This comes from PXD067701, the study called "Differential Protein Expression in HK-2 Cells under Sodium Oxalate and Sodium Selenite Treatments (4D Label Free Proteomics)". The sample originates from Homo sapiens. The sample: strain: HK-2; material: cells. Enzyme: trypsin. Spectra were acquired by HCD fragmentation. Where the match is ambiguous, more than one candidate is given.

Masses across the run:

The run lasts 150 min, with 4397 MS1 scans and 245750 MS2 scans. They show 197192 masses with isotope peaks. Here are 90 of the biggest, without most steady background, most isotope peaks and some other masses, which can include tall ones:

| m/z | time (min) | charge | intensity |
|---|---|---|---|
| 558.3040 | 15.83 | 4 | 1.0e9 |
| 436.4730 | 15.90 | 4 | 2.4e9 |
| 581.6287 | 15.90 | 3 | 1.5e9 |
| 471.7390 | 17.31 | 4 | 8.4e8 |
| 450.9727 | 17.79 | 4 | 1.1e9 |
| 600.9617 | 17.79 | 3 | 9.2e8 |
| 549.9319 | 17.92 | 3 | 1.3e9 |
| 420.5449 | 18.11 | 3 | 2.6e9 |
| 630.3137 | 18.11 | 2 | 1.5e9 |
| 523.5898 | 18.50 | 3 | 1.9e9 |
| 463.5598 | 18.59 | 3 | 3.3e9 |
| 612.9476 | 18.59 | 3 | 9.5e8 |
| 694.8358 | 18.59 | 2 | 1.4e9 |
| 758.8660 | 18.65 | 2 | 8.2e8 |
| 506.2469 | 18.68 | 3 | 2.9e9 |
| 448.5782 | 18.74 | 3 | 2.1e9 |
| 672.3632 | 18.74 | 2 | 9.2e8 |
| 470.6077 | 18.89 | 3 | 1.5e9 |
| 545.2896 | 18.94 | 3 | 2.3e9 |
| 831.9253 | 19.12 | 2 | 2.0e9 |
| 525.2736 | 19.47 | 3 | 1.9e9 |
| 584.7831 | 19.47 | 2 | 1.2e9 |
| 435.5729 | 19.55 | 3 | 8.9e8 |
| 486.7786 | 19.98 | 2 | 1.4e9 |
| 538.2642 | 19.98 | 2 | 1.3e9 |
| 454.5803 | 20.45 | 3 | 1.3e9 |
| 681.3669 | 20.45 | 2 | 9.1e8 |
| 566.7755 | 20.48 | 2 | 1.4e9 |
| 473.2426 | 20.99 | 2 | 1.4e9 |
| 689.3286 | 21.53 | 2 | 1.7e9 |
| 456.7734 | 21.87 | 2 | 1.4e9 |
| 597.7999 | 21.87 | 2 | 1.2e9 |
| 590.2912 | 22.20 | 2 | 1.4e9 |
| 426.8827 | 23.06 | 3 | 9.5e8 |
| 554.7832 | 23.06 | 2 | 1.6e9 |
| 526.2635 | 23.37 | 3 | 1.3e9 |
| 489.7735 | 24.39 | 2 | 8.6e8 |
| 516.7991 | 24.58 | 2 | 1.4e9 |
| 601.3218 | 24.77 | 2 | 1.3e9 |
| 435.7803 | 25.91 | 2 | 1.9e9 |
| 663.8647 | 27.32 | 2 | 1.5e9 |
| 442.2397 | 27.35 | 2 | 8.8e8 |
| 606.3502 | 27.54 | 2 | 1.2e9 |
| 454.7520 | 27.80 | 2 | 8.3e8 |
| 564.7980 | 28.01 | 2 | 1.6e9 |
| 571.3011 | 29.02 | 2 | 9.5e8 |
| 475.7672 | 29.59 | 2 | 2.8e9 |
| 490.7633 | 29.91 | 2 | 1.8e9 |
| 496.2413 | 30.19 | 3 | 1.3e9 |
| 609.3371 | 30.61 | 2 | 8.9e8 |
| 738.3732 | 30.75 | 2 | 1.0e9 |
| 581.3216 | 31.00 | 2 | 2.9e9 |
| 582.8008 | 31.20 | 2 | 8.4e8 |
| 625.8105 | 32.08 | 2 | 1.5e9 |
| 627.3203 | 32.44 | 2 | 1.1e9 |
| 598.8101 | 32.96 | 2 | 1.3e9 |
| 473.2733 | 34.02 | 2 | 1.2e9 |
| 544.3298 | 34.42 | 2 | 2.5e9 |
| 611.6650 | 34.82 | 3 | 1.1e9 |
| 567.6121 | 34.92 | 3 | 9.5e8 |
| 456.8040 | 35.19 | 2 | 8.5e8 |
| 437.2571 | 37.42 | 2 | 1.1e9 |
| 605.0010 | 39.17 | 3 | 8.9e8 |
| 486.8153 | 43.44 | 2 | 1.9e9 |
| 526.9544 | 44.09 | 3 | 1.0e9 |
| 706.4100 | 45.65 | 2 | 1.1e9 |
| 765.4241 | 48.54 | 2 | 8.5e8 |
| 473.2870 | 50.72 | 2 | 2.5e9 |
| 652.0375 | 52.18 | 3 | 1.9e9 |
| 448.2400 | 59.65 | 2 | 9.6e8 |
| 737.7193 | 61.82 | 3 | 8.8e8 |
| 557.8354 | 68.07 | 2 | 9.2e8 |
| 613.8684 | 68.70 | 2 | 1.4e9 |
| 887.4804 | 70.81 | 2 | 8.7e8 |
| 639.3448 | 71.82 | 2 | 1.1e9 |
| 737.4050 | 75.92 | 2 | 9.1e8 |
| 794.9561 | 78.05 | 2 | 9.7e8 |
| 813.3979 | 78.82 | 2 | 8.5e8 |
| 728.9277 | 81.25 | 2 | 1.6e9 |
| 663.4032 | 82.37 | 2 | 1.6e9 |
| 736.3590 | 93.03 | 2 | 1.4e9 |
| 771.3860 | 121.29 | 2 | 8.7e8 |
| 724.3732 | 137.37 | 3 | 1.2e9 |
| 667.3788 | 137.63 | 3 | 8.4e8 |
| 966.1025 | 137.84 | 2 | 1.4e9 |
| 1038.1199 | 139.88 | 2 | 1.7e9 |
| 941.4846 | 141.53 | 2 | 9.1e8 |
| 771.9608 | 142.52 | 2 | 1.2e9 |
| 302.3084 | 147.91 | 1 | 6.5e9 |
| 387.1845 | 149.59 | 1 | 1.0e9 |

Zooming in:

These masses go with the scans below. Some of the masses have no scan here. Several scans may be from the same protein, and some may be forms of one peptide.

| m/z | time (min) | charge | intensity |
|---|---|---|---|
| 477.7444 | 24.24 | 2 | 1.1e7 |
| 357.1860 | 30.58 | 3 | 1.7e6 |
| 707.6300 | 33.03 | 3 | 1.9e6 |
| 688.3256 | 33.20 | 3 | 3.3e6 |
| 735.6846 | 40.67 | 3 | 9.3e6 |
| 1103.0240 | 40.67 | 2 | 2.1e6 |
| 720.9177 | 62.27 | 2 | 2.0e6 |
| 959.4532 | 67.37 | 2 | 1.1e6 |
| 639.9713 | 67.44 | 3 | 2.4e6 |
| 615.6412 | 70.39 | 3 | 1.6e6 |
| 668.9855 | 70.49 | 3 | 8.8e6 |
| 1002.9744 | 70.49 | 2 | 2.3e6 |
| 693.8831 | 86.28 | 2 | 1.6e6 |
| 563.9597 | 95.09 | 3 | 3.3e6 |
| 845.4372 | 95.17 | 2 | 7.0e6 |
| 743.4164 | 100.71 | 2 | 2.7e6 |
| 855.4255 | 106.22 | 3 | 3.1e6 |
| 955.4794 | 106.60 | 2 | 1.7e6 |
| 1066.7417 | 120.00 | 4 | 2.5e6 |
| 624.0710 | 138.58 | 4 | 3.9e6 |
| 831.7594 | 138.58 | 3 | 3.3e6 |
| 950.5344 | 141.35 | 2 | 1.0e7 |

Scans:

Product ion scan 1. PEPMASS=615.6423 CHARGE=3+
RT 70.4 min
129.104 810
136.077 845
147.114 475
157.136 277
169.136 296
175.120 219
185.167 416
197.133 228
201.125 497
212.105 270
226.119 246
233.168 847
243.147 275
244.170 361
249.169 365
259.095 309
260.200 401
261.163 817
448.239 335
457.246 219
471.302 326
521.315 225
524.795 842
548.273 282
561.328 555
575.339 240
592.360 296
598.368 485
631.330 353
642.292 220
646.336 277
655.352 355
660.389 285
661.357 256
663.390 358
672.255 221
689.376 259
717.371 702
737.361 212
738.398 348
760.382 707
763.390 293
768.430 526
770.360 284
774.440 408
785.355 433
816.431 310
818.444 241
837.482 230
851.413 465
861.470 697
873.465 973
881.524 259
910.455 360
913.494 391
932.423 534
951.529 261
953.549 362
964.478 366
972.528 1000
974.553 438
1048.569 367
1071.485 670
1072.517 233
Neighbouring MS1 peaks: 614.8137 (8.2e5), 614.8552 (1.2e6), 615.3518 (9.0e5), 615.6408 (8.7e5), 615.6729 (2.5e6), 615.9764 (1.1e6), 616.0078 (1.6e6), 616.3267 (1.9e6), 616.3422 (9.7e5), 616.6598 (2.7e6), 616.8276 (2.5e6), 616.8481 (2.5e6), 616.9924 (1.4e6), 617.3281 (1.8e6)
Possible identities:
1. C(cam)NHPYLFPVAAMEAPK | near certain
Fragment ions:
136.077  imm(Y)
129.104  y1-H2O
717.371  y7
932.423  b7
147.114  y1
785.355  b6
913.494  y9
244.170  y2
448.239  y9-H2O++
816.431  y8
646.336  y6
672.255  b5
457.246  y9++

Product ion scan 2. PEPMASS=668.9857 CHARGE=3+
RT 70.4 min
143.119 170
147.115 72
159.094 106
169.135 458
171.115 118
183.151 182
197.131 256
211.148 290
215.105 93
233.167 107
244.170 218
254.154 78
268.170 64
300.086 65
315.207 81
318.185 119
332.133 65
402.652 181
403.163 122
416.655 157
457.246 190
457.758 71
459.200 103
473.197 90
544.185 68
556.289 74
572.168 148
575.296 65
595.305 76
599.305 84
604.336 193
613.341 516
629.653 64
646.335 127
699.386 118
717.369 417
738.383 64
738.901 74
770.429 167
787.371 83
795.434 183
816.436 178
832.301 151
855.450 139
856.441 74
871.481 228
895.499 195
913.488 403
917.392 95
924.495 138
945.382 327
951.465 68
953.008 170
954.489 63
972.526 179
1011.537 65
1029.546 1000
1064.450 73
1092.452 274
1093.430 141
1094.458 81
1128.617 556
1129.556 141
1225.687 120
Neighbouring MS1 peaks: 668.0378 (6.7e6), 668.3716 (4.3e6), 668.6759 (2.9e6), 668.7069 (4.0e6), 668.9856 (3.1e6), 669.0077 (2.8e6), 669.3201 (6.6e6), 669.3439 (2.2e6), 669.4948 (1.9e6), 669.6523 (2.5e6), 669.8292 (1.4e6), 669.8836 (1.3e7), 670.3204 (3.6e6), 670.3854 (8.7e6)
Against scan 1, the neutral mass is about 160.03 Da heavier. Shared peaks include scan 1's y1, y2, y6, y7, y8, y9 and y9++. Moved by the same mass: scan 1's b5 to 832.301 (b6 here), b6 to 945.382 (b7 here), b7 to 1092.452 (b8 here).
Possible identities:
1. C(cam)C(cam)NHPYLFPVAAMEAPK | near certain
Fragment ions:
717.369  y7
913.488  y9
945.382  b7
1092.452  b8
244.170  y2
895.499  y9-H2O
457.246  y9++
816.436  y8
416.655  b6++
832.301  b6
572.168  b4
646.335  y6
917.392  a7
473.197  b7++
315.207  y3
1064.450  a8
147.115  y1
544.185  a4
332.133  int(AME)
575.296  y5
268.170  int(PVA)
Likely also present: LPVGTTATLYFR, charge 2, m/z 669.88; its peaks: b2 211.148, y5 699.386, y6 770.429, y7 871.481, y8 972.526, y9 1029.546, y10 1128.617

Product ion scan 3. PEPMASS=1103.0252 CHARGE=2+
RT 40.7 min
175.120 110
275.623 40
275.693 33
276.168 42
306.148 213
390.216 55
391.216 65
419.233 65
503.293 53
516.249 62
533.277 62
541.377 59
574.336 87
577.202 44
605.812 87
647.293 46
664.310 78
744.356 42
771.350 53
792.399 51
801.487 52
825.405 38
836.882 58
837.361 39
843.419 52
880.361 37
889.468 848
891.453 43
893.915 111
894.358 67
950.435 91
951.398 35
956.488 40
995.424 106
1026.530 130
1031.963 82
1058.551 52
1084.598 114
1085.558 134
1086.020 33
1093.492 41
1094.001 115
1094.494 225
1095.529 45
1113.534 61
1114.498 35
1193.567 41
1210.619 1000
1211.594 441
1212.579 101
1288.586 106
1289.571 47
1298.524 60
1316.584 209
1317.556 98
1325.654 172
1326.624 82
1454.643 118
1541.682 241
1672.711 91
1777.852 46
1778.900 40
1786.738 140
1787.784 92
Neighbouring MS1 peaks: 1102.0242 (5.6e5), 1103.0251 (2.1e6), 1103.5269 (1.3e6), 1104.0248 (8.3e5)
Possible identities:
1. AAYLNMSEDPSHPSMALNTR | near certain
Fragment ions:
1210.619  y11
889.468  y8
1541.682  y14
1094.494  precursor-NH3++
306.148  b3
1316.584  b12
1325.654  y12
1026.530  y9
1454.643  y13
1094.001  precursor-H2O++
893.915  y16++
175.120  y1
995.424  b9
1672.711  y15
950.435  y17++
605.812  y11++
574.336  y5
1031.963  y18++
664.310  b6
419.233  b4
533.277  b5
516.249  b5-NH3
1113.534  y10
1298.524  b12-H2O
836.882  y15++
390.216  y3
771.350  y14++
503.293  y4
792.399  y7
647.293  b6-NH3
1095.529  y10-H2O
276.168  y2
1193.567  y11-NH3

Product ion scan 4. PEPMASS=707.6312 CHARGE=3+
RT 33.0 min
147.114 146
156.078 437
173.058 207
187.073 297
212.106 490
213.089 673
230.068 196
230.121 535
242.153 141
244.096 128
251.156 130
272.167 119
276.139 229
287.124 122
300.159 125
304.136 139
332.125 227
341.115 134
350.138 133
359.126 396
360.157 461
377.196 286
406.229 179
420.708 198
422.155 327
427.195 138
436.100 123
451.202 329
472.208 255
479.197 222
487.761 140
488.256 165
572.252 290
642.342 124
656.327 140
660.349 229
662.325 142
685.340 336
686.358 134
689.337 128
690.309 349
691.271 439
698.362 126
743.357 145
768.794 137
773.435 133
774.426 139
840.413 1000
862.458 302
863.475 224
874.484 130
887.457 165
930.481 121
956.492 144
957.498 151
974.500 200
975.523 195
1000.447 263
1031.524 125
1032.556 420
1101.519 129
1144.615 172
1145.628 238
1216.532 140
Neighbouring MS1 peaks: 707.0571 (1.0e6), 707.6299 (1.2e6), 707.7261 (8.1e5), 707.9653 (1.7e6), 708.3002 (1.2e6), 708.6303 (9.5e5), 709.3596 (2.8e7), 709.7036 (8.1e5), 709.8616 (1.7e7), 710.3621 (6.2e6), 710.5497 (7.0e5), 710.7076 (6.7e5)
Possible identities:
1. DGGELLC(cam)C(cam)DTC(cam)PSSYHIH | near certain
Fragment ions:
840.413  y7
156.078  y1
359.126  b4
685.340  int(PSSYHI)
572.252  int(PSSYH)
1000.447  y8
472.208  b5
173.058  b2
420.708  y7++
406.229  y3
743.357  y6
656.327  y5
1216.532  y10
768.794  y12++
341.115  b4-H2O
244.096  int(GGE)
300.159  int(GEL)
436.100  int(C(cam)C(cam)D)

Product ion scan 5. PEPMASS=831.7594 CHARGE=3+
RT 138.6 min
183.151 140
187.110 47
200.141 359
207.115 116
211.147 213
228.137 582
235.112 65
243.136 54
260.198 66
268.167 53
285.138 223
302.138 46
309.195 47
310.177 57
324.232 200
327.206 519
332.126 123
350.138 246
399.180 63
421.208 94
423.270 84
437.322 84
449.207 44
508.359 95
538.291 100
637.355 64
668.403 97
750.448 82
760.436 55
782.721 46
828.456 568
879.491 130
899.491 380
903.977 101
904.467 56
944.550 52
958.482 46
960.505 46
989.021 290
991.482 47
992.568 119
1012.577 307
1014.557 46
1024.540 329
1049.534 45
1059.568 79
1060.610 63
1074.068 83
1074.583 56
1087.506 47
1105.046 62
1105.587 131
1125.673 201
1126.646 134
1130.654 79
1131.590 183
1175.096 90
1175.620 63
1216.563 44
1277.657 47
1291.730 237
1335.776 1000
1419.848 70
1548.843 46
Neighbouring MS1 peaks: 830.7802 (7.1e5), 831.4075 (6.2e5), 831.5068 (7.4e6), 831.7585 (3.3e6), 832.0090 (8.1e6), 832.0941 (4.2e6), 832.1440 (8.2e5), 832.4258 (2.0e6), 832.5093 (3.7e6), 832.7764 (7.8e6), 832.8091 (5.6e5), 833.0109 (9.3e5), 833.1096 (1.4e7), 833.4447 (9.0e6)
Possible identities:
1. FHNLEGFLEEFADIAKEDQIK | very likely
Fragment ions:
285.138  b2
1059.568  y9
260.198  y2
399.180  b3
1105.046  y19++
243.136  y4-H2O++
944.550  y8
991.482  y17++
1087.506  b9
1277.657  y11
782.721  y20+++
958.482  b8
1216.563  b10

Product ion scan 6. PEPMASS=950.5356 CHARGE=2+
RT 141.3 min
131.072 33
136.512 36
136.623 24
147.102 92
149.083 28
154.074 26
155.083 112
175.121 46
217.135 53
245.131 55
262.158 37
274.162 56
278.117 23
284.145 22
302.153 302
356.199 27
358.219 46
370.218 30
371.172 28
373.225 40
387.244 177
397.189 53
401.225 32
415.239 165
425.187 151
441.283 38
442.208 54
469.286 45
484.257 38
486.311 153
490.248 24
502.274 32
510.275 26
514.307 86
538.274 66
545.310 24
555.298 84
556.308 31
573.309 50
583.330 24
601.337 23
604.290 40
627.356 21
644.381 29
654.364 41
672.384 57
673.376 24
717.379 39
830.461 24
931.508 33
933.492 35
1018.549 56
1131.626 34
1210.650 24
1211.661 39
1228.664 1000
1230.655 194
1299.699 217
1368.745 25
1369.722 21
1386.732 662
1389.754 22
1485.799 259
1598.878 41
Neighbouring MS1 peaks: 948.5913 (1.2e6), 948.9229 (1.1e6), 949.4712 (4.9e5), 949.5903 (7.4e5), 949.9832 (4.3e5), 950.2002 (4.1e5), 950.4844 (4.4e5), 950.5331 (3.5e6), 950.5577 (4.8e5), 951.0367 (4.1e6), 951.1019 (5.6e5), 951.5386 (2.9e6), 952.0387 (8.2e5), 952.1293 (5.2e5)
Possible identities:
1. GPFLVSAPLSTIINWER | near certain
Fragment ions:
1228.664  y10
1386.732  y12
302.153  b3
1485.799  y13
1299.699  y11
387.244  a4
415.239  b4
486.311  a5
155.083  b2
514.307  b5
672.384  b7
274.162  a3
1018.549  y8
245.131  int(PF)
217.135  int(PF-CO)
175.121  y1
358.219  int(PFL)
654.364  b7-H2O
1598.878  y14
604.290  y4
717.379  y5
1211.661  y10-NH3
1131.626  y9
931.508  y7
644.381  a7
1368.745  y12-H2O
1210.650  y10-H2O
583.330  b6-H2O
830.461  y6
490.248  y3
601.337  b6
284.145  b3-H2O
1369.722  y12-NH3

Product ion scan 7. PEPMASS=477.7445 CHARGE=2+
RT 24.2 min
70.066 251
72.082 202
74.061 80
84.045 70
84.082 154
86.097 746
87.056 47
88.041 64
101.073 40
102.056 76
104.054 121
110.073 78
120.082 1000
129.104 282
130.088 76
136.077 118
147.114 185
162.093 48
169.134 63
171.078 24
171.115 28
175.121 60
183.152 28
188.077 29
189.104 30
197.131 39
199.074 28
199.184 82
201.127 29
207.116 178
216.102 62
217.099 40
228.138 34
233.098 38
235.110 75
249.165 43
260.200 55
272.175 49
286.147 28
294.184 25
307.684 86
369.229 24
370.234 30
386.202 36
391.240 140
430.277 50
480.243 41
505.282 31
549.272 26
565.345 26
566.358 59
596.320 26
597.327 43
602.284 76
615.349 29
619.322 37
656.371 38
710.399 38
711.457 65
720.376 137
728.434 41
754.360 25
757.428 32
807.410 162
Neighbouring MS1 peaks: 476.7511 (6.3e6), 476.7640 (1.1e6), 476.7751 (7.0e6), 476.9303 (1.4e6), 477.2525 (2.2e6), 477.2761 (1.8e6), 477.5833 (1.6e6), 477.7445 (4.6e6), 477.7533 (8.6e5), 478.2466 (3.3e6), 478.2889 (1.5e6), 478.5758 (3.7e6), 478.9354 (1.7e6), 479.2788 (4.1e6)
Possible identities:
1. FSTNNPFK | near certain
Fragment ions:
120.082  imm(F)
129.104  y1-H2O
70.066  imm(P)
147.114  y1
207.116  a2
807.410  y7
84.082  imm(K-NH3)
391.240  y3
720.376  y6
74.061  imm(T)
130.088  y1-NH3
235.110  b2
216.102  int(TN)
87.056  imm(N)
217.099  b2-H2O
619.322  y5
505.282  y4
294.184  y2

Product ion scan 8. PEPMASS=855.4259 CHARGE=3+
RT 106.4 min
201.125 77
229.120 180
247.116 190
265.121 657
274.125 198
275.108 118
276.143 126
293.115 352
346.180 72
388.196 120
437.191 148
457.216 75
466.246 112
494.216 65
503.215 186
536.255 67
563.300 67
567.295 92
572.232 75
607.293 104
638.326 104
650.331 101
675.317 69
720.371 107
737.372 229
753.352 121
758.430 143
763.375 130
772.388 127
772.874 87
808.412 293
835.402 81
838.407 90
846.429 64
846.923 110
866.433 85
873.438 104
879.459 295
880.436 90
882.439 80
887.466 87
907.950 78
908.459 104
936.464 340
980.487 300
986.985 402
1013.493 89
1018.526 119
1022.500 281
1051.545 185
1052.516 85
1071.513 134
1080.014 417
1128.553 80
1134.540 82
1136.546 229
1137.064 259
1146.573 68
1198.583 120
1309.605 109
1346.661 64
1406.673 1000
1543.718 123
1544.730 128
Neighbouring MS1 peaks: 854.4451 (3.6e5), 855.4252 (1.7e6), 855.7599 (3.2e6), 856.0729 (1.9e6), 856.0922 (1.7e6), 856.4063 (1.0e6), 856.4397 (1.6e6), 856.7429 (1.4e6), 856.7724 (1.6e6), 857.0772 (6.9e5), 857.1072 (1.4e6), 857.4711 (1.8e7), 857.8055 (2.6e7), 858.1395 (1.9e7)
Possible identities:
1. EYLDATGGTLHPYQMEGLNWLR | near certain
Fragment ions:
1406.673  y11
265.121  a2
1080.014  y19++
986.985  y17++
293.115  b2
936.464  y16++
879.459  y14++
1022.500  y18++
1136.546  y20++
503.215  b4-H2O
758.430  y6
1071.513  y19-NH3++
763.375  y12-H2O++
1544.730  y12 isotope
772.388  y12++
1543.718  y12
1018.526  y8
275.108  b2-H2O
908.459  y15++ isotope
1013.493  y18-H2O++
887.466  y7
1128.553  y9-H2O
907.950  y15++
1146.573  y9

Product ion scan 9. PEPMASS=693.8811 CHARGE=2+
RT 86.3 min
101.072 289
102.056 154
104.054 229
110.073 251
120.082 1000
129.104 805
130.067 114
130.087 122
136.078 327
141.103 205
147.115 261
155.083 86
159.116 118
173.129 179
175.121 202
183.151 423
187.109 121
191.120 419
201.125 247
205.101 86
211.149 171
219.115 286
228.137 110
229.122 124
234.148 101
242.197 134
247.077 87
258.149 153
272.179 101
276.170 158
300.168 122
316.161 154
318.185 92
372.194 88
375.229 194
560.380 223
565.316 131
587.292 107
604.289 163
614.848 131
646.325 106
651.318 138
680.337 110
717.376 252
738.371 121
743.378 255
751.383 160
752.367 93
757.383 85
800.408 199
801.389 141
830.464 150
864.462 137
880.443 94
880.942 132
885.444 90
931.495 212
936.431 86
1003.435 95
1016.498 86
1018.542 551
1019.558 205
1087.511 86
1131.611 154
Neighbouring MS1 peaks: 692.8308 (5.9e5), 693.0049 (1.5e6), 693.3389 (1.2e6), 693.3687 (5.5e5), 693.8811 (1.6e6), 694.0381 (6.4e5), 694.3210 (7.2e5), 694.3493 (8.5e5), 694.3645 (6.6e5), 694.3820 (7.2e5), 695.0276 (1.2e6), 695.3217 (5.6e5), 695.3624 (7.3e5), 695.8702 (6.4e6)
Compared with scan 6, this peptide measures about 513.31 Da lighter. Recurring here: that scan's y1, y4, y5, y6, y7, y8 and y9.
Possible identities:
1. SAPLSTIINWER | near certain
Fragment ions:
1018.542  y8
717.376  y5
931.495  y7
175.121  y1
604.289  y4
102.056  imm(E)
1131.611  y9
830.464  y6
614.848  y10++
228.137  a3

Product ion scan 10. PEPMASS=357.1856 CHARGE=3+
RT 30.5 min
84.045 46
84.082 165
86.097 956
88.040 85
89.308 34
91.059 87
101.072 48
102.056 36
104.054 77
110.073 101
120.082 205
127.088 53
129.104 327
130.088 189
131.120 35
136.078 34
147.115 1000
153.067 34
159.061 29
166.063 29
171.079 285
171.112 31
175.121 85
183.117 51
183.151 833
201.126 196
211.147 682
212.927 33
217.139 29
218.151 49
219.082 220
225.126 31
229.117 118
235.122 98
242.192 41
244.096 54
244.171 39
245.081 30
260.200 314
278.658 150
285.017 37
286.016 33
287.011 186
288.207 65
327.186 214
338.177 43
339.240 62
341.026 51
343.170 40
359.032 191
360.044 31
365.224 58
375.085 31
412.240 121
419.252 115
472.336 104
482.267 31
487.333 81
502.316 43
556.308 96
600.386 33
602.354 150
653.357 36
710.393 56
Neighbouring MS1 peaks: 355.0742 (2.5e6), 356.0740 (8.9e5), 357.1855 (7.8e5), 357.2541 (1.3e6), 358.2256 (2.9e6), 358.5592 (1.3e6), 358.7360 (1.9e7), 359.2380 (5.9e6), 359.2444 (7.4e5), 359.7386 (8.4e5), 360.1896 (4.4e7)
Possible identities:
1. DMLGPHMLR | very likely
Fragment ions:
86.097  imm(L/I)
219.082  a2
327.186  y5++
278.658  y4++
412.240  y7++
419.252  y3
110.073  imm(H)
556.308  y4
175.121  y1
88.040  a1
104.054  imm(M)
288.207  y2
710.393  y6
653.357  y5

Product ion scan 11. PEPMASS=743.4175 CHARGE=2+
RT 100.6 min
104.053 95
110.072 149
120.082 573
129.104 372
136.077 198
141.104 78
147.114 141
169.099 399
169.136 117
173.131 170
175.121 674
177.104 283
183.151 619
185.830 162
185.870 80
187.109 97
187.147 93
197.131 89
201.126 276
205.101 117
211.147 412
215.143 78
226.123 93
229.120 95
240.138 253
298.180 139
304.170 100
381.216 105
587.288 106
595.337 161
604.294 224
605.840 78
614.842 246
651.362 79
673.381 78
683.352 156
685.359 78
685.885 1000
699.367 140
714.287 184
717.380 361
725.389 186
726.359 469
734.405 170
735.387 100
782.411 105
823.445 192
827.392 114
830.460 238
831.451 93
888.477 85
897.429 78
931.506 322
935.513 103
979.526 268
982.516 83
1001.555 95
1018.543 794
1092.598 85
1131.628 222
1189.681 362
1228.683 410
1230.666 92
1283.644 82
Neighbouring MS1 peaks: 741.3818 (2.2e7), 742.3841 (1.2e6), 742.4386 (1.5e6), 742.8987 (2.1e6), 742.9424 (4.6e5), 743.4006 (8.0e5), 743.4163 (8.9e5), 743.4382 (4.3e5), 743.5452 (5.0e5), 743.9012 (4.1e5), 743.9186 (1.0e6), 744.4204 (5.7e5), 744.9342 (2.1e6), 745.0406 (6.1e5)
Compared with scan 9, this peptide measures about 99.07 Da heavier. The peaks in common include that scan's y1, y4, y5, y6, y7, y8, y9 and y10++.
Possible identities:
1. VSAPLSTIINWER | near certain
Fragment ions:
1018.543  y8
175.121  y1
1228.683  y10
169.099  b2-H2O
717.380  y5
931.506  y7
240.138  b3-H2O
614.842  y10++
830.460  y6
604.294  y4
1131.628  y9
734.405  precursor-H2O++
699.367  y5-H2O
298.180  int(PLS)
304.170  y2
187.109  b2
685.359  y12-NH3++
605.840  y10-H2O++

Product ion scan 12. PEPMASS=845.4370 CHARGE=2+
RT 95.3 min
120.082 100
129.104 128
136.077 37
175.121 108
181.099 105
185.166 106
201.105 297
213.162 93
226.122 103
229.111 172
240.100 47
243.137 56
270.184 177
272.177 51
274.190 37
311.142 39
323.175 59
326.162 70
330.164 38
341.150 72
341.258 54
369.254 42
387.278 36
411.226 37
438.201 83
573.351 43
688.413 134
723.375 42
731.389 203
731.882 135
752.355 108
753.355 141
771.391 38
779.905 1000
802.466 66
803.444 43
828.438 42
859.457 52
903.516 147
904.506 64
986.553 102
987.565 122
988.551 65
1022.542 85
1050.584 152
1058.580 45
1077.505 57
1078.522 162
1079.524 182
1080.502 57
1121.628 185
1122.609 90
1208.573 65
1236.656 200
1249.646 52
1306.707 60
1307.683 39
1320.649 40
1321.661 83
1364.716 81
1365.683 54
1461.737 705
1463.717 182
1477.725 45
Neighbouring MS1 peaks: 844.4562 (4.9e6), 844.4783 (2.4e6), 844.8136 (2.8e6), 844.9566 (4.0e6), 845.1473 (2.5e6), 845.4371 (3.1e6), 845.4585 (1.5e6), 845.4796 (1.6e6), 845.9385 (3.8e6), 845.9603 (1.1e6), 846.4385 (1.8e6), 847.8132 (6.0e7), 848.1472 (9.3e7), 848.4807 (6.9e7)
Possible identities:
1. MPPQDAFTTQWLVR | near certain
Fragment ions:
779.905  y13++
1461.737  y12
201.105  a2
731.389  y12++
1236.656  y10
1121.628  y9
1050.584  y8
903.516  y7
175.121  y1
185.166  int(LV-CO)
226.122  int(PQ)
120.082  imm(F)
213.162  int(LV)
438.201  int(PPQD)
1364.716  y11
341.150  int(PQD)
326.162  b3
802.466  y6
323.175  int(PPQ)
573.351  y4
771.391  y13-NH3++
274.190  y2
387.278  y3

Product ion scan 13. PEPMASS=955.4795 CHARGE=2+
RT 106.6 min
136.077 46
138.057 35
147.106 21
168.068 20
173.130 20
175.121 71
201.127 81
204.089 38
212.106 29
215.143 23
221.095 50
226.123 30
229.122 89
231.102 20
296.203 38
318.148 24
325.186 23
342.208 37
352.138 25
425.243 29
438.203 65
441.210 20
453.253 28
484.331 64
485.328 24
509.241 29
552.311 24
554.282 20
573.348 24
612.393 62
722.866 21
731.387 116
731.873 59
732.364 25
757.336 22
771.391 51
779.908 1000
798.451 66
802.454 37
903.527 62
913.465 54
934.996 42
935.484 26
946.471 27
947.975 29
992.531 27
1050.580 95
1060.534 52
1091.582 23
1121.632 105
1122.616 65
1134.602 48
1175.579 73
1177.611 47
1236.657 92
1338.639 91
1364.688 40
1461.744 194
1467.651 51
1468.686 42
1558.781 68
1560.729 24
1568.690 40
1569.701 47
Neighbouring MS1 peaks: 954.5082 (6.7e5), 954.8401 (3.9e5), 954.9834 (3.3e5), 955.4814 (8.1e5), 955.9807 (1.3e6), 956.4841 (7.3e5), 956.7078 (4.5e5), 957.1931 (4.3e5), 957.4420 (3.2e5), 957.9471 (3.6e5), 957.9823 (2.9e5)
Compared with scan 12, this peptide measures about 220.09 Da heavier. The peaks in common include scan 12's y7, y8, y9, y10, y11, y12, y12++ and y13++.
Possible identities:
1. YGMPPQDAFTTQWLVR | near certain
Fragment ions:
779.908  y13++
1461.744  y12
731.387  y12++
1121.632  y9
1050.580  y8
1236.657  y10
175.121  y1
1558.781  y13
438.203  int(PPQD)
903.527  y7
771.391  y13-NH3++
221.095  b2
136.077  imm(Y)
1364.688  y11
802.454  y6
509.241  int(PPQDA)
946.471  precursor-H2O++
352.138  b3
573.348  y4
552.311  y9-H2O++
722.866  y12-NH3++

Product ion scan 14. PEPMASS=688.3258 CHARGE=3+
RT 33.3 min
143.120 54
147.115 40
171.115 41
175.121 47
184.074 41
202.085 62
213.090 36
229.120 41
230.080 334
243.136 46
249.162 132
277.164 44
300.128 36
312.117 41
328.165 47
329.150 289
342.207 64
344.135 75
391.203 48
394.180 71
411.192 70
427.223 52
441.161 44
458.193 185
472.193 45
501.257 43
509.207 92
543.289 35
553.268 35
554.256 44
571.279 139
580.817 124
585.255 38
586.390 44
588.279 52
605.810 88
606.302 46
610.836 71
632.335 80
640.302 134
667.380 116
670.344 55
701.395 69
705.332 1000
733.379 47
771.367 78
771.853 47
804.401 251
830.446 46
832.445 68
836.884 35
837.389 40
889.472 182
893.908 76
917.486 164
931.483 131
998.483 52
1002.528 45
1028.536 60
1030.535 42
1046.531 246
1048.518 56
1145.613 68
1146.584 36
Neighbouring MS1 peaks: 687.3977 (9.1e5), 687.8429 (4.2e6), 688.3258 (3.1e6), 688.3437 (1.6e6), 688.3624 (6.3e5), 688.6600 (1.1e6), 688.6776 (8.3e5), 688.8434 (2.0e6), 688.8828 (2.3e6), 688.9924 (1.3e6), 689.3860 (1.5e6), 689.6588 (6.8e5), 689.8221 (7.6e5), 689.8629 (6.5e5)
Relative to scan 3, the neutral mass is about 142.08 Da lighter. The peaks in common include scan 3's y1, y8, y11++, y14++, y15++ and y16++. Shifted by that mass: scan 3's b5 to 391.203 (b3 here).
Possible identities:
1. YLNMSEDPSHPSMALNTR | very likely
Fragment ions:
889.472  y8
249.162  a2
605.810  y11++
771.367  y14++
893.908  y16++
391.203  b3
175.121  y1
837.389  b15++
836.884  y15++

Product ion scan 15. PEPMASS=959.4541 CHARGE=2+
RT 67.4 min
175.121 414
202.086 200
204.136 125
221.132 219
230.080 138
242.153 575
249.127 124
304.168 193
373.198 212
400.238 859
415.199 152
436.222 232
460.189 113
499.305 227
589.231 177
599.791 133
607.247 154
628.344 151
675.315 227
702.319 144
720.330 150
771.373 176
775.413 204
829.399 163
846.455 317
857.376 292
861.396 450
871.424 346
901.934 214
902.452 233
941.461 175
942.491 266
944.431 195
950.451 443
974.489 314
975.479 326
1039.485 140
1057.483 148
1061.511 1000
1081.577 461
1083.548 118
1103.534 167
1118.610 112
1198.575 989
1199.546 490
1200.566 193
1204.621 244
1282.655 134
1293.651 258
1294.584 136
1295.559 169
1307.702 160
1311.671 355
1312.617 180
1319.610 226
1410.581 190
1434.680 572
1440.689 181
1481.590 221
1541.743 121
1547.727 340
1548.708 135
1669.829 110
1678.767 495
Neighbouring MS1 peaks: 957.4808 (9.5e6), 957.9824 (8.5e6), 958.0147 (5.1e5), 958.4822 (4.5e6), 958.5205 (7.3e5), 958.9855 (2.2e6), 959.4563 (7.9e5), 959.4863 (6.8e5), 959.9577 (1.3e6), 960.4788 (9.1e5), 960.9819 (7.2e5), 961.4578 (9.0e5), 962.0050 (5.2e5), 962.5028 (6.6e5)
Possible identities:
1. DGGFTELHSLWQNEER | near certain
Fragment ions:
1061.511  y8
1198.575  y9
861.396  y6
950.451  precursor-H2O++
175.121  y1
1311.671  y10
974.489  y7
857.376  b8
1293.651  y10-H2O
675.315  y5
901.934  y15++
202.086  a3
944.431  b9
304.168  y2
1440.689  y11
589.231  b6-H2O
771.373  y12++
829.399  a8
607.247  b6
415.199  y3-H2O
720.330  b7
702.319  b7-H2O
1039.485  b10-H2O
230.080  b3
599.791  y9++
1541.743  y12
460.189  b5-H2O

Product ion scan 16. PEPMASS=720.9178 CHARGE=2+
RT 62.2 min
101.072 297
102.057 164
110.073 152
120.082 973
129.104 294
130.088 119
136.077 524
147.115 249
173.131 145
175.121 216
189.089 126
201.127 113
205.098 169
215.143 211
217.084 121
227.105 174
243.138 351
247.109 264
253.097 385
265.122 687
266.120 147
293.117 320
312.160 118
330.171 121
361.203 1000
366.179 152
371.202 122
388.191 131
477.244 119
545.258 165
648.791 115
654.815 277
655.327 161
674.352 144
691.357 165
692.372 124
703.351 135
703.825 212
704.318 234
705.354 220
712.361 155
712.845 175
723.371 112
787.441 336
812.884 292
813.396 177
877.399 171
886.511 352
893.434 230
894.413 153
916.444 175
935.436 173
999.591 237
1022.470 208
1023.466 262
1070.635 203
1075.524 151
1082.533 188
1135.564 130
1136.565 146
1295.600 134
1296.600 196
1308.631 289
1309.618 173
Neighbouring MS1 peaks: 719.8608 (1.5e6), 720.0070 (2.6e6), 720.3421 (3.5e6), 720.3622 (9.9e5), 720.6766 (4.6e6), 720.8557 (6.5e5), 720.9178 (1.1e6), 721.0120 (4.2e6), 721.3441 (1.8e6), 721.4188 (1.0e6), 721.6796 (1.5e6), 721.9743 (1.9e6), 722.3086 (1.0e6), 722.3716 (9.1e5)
Possible identities:
1. LEQALVIEEQLR | very likely
Fragment ions:
886.511  y7
243.138  b2
787.441  y6
101.072  imm(Q)
999.591  y8
175.121  y1
215.143  a2
1070.635  y9
102.057  imm(E)
674.352  y5
371.202  b3

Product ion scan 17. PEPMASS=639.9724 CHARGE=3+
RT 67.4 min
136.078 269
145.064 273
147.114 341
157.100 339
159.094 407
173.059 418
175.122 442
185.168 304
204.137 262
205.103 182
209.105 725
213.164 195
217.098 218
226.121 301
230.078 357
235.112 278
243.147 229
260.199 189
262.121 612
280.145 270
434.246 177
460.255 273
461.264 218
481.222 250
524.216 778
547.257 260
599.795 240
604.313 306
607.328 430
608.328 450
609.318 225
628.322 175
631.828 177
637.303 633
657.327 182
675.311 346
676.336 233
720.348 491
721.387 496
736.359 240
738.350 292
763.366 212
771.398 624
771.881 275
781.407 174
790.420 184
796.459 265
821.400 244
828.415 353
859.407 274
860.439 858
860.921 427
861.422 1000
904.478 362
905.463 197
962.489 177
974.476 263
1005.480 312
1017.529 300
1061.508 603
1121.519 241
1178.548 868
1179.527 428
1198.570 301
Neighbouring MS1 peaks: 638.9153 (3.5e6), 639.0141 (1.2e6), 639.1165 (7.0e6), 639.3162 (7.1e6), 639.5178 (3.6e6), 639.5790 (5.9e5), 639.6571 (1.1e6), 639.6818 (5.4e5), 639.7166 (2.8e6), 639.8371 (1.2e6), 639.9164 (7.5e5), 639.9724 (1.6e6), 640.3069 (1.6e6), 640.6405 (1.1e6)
Same neutral mass as scan 15, at another charge and at about the same time. Shared peaks include that scan's b3, y1, y5, y7, y8, y9 and y9++.
Possible identities:
1. DGGFTELHSLWQNEER | near certain
Fragment ions:
1061.508  y8
175.122  y1
173.059  b2
159.094  imm(W)
230.078  b3
675.311  y5
1198.570  y9
145.064  a2
974.476  y7
547.257  y4
599.795  y9++

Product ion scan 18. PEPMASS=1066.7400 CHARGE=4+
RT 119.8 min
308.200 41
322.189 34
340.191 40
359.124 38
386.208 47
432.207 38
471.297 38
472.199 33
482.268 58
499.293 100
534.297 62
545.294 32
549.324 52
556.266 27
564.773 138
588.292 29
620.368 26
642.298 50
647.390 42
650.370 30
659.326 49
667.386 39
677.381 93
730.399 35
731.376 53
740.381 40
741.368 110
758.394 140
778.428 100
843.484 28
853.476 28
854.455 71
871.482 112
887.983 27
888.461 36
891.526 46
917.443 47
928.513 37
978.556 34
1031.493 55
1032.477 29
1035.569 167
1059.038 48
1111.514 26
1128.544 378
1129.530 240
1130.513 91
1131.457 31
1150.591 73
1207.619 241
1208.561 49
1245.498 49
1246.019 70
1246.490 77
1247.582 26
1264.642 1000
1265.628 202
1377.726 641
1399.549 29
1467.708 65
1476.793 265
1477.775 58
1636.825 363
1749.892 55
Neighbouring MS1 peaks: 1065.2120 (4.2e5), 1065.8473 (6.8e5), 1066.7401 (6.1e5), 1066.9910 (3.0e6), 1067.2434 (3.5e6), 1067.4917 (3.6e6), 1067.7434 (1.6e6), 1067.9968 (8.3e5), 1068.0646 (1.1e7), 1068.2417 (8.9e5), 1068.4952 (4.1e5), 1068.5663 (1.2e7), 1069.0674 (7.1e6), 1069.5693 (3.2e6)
Possible identities:
1. DGGELLC(cam)C(cam)DTC(cam)PSSYHIHC(cam)LNPPLPEIPNGEWLC(cam)PR | very likely
Fragment ions:
1128.544  y9
564.773  y9++
1467.708  y12
1031.493  y8
731.376  y5
1245.498  b21++
917.443  y7
359.124  b4
432.207  y3
472.199  b5
545.294  y4
556.266  y9-NH3++
1111.514  y9-NH3

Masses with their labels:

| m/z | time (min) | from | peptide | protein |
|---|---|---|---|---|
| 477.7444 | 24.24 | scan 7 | FSTNNPFK | CHD4 |
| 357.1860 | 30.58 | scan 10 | DMLGPHMLR | CHD4 |
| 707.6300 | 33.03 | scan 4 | DGGELLC(cam)C(cam)DTC(cam)PSSYHIH | CHD4 |
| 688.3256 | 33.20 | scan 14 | YLNMSEDPSHPSMALNTR | CHD4 |
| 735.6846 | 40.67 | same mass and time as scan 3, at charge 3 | AAYLNMSEDPSHPSMALNTR | CHD4 |
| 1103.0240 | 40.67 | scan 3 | AAYLNMSEDPSHPSMALNTR | CHD4 |
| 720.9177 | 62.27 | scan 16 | LEQALVIEEQLR | CHD4 (or a close relative) |
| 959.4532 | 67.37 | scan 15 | DGGFTELHSLWQNEER | CHD4 |
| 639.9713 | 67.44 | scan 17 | DGGFTELHSLWQNEER | CHD4 |
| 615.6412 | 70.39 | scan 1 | C(cam)NHPYLFPVAAMEAPK | CHD4 |
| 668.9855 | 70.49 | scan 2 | C(cam)C(cam)NHPYLFPVAAMEAPK | CHD4 |
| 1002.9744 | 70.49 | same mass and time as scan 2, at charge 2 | C(cam)C(cam)NHPYLFPVAAMEAPK | CHD4 |
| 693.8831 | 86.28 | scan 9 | SAPLSTIINWER | CHD4 (or a close relative) |
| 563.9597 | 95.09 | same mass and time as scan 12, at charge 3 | MPPQDAFTTQWLVR | CHD4 (or a close relative) |
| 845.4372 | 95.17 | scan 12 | MPPQDAFTTQWLVR | CHD4 (or a close relative) |
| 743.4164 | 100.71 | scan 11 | VSAPLSTIINWER | CHD4 (or a close relative) |
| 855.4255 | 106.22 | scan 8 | EYLDATGGTLHPYQMEGLNWLR | CHD4 |
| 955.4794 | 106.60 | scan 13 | YGMPPQDAFTTQWLVR | CHD4 |
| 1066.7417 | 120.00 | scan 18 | DGGELLC(cam)C(cam)DTC(cam)PSSYHIHC(cam)LNPPLPEIPNGEWLC(cam)PR | CHD4 |
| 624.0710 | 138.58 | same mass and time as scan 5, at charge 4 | FHNLEGFLEEFADIAKEDQIK | CHD4 |
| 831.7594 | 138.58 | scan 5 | FHNLEGFLEEFADIAKEDQIK | CHD4 |
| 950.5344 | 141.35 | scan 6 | GPFLVSAPLSTIINWER | CHD4 (or a close relative) |

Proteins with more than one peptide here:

- Scans 1, 2, 3, 4, 5, 6, 7, 8, 9, 10, 11, 12, 13, 14, 15, 16, 17 and 18: 17 peptides of Chromodomain-helicase-DNA-binding protein 4 (CHD4, Q14839). These scans cover residues 212-219, 457-492, 717-738, 776-792, 924-944, 948-956, 1018-1034, 1431-1446, 1702-1717, 1789-1800 and 1802-1821 of its 1912 residues. 5 of the peptides could also come from a close relative.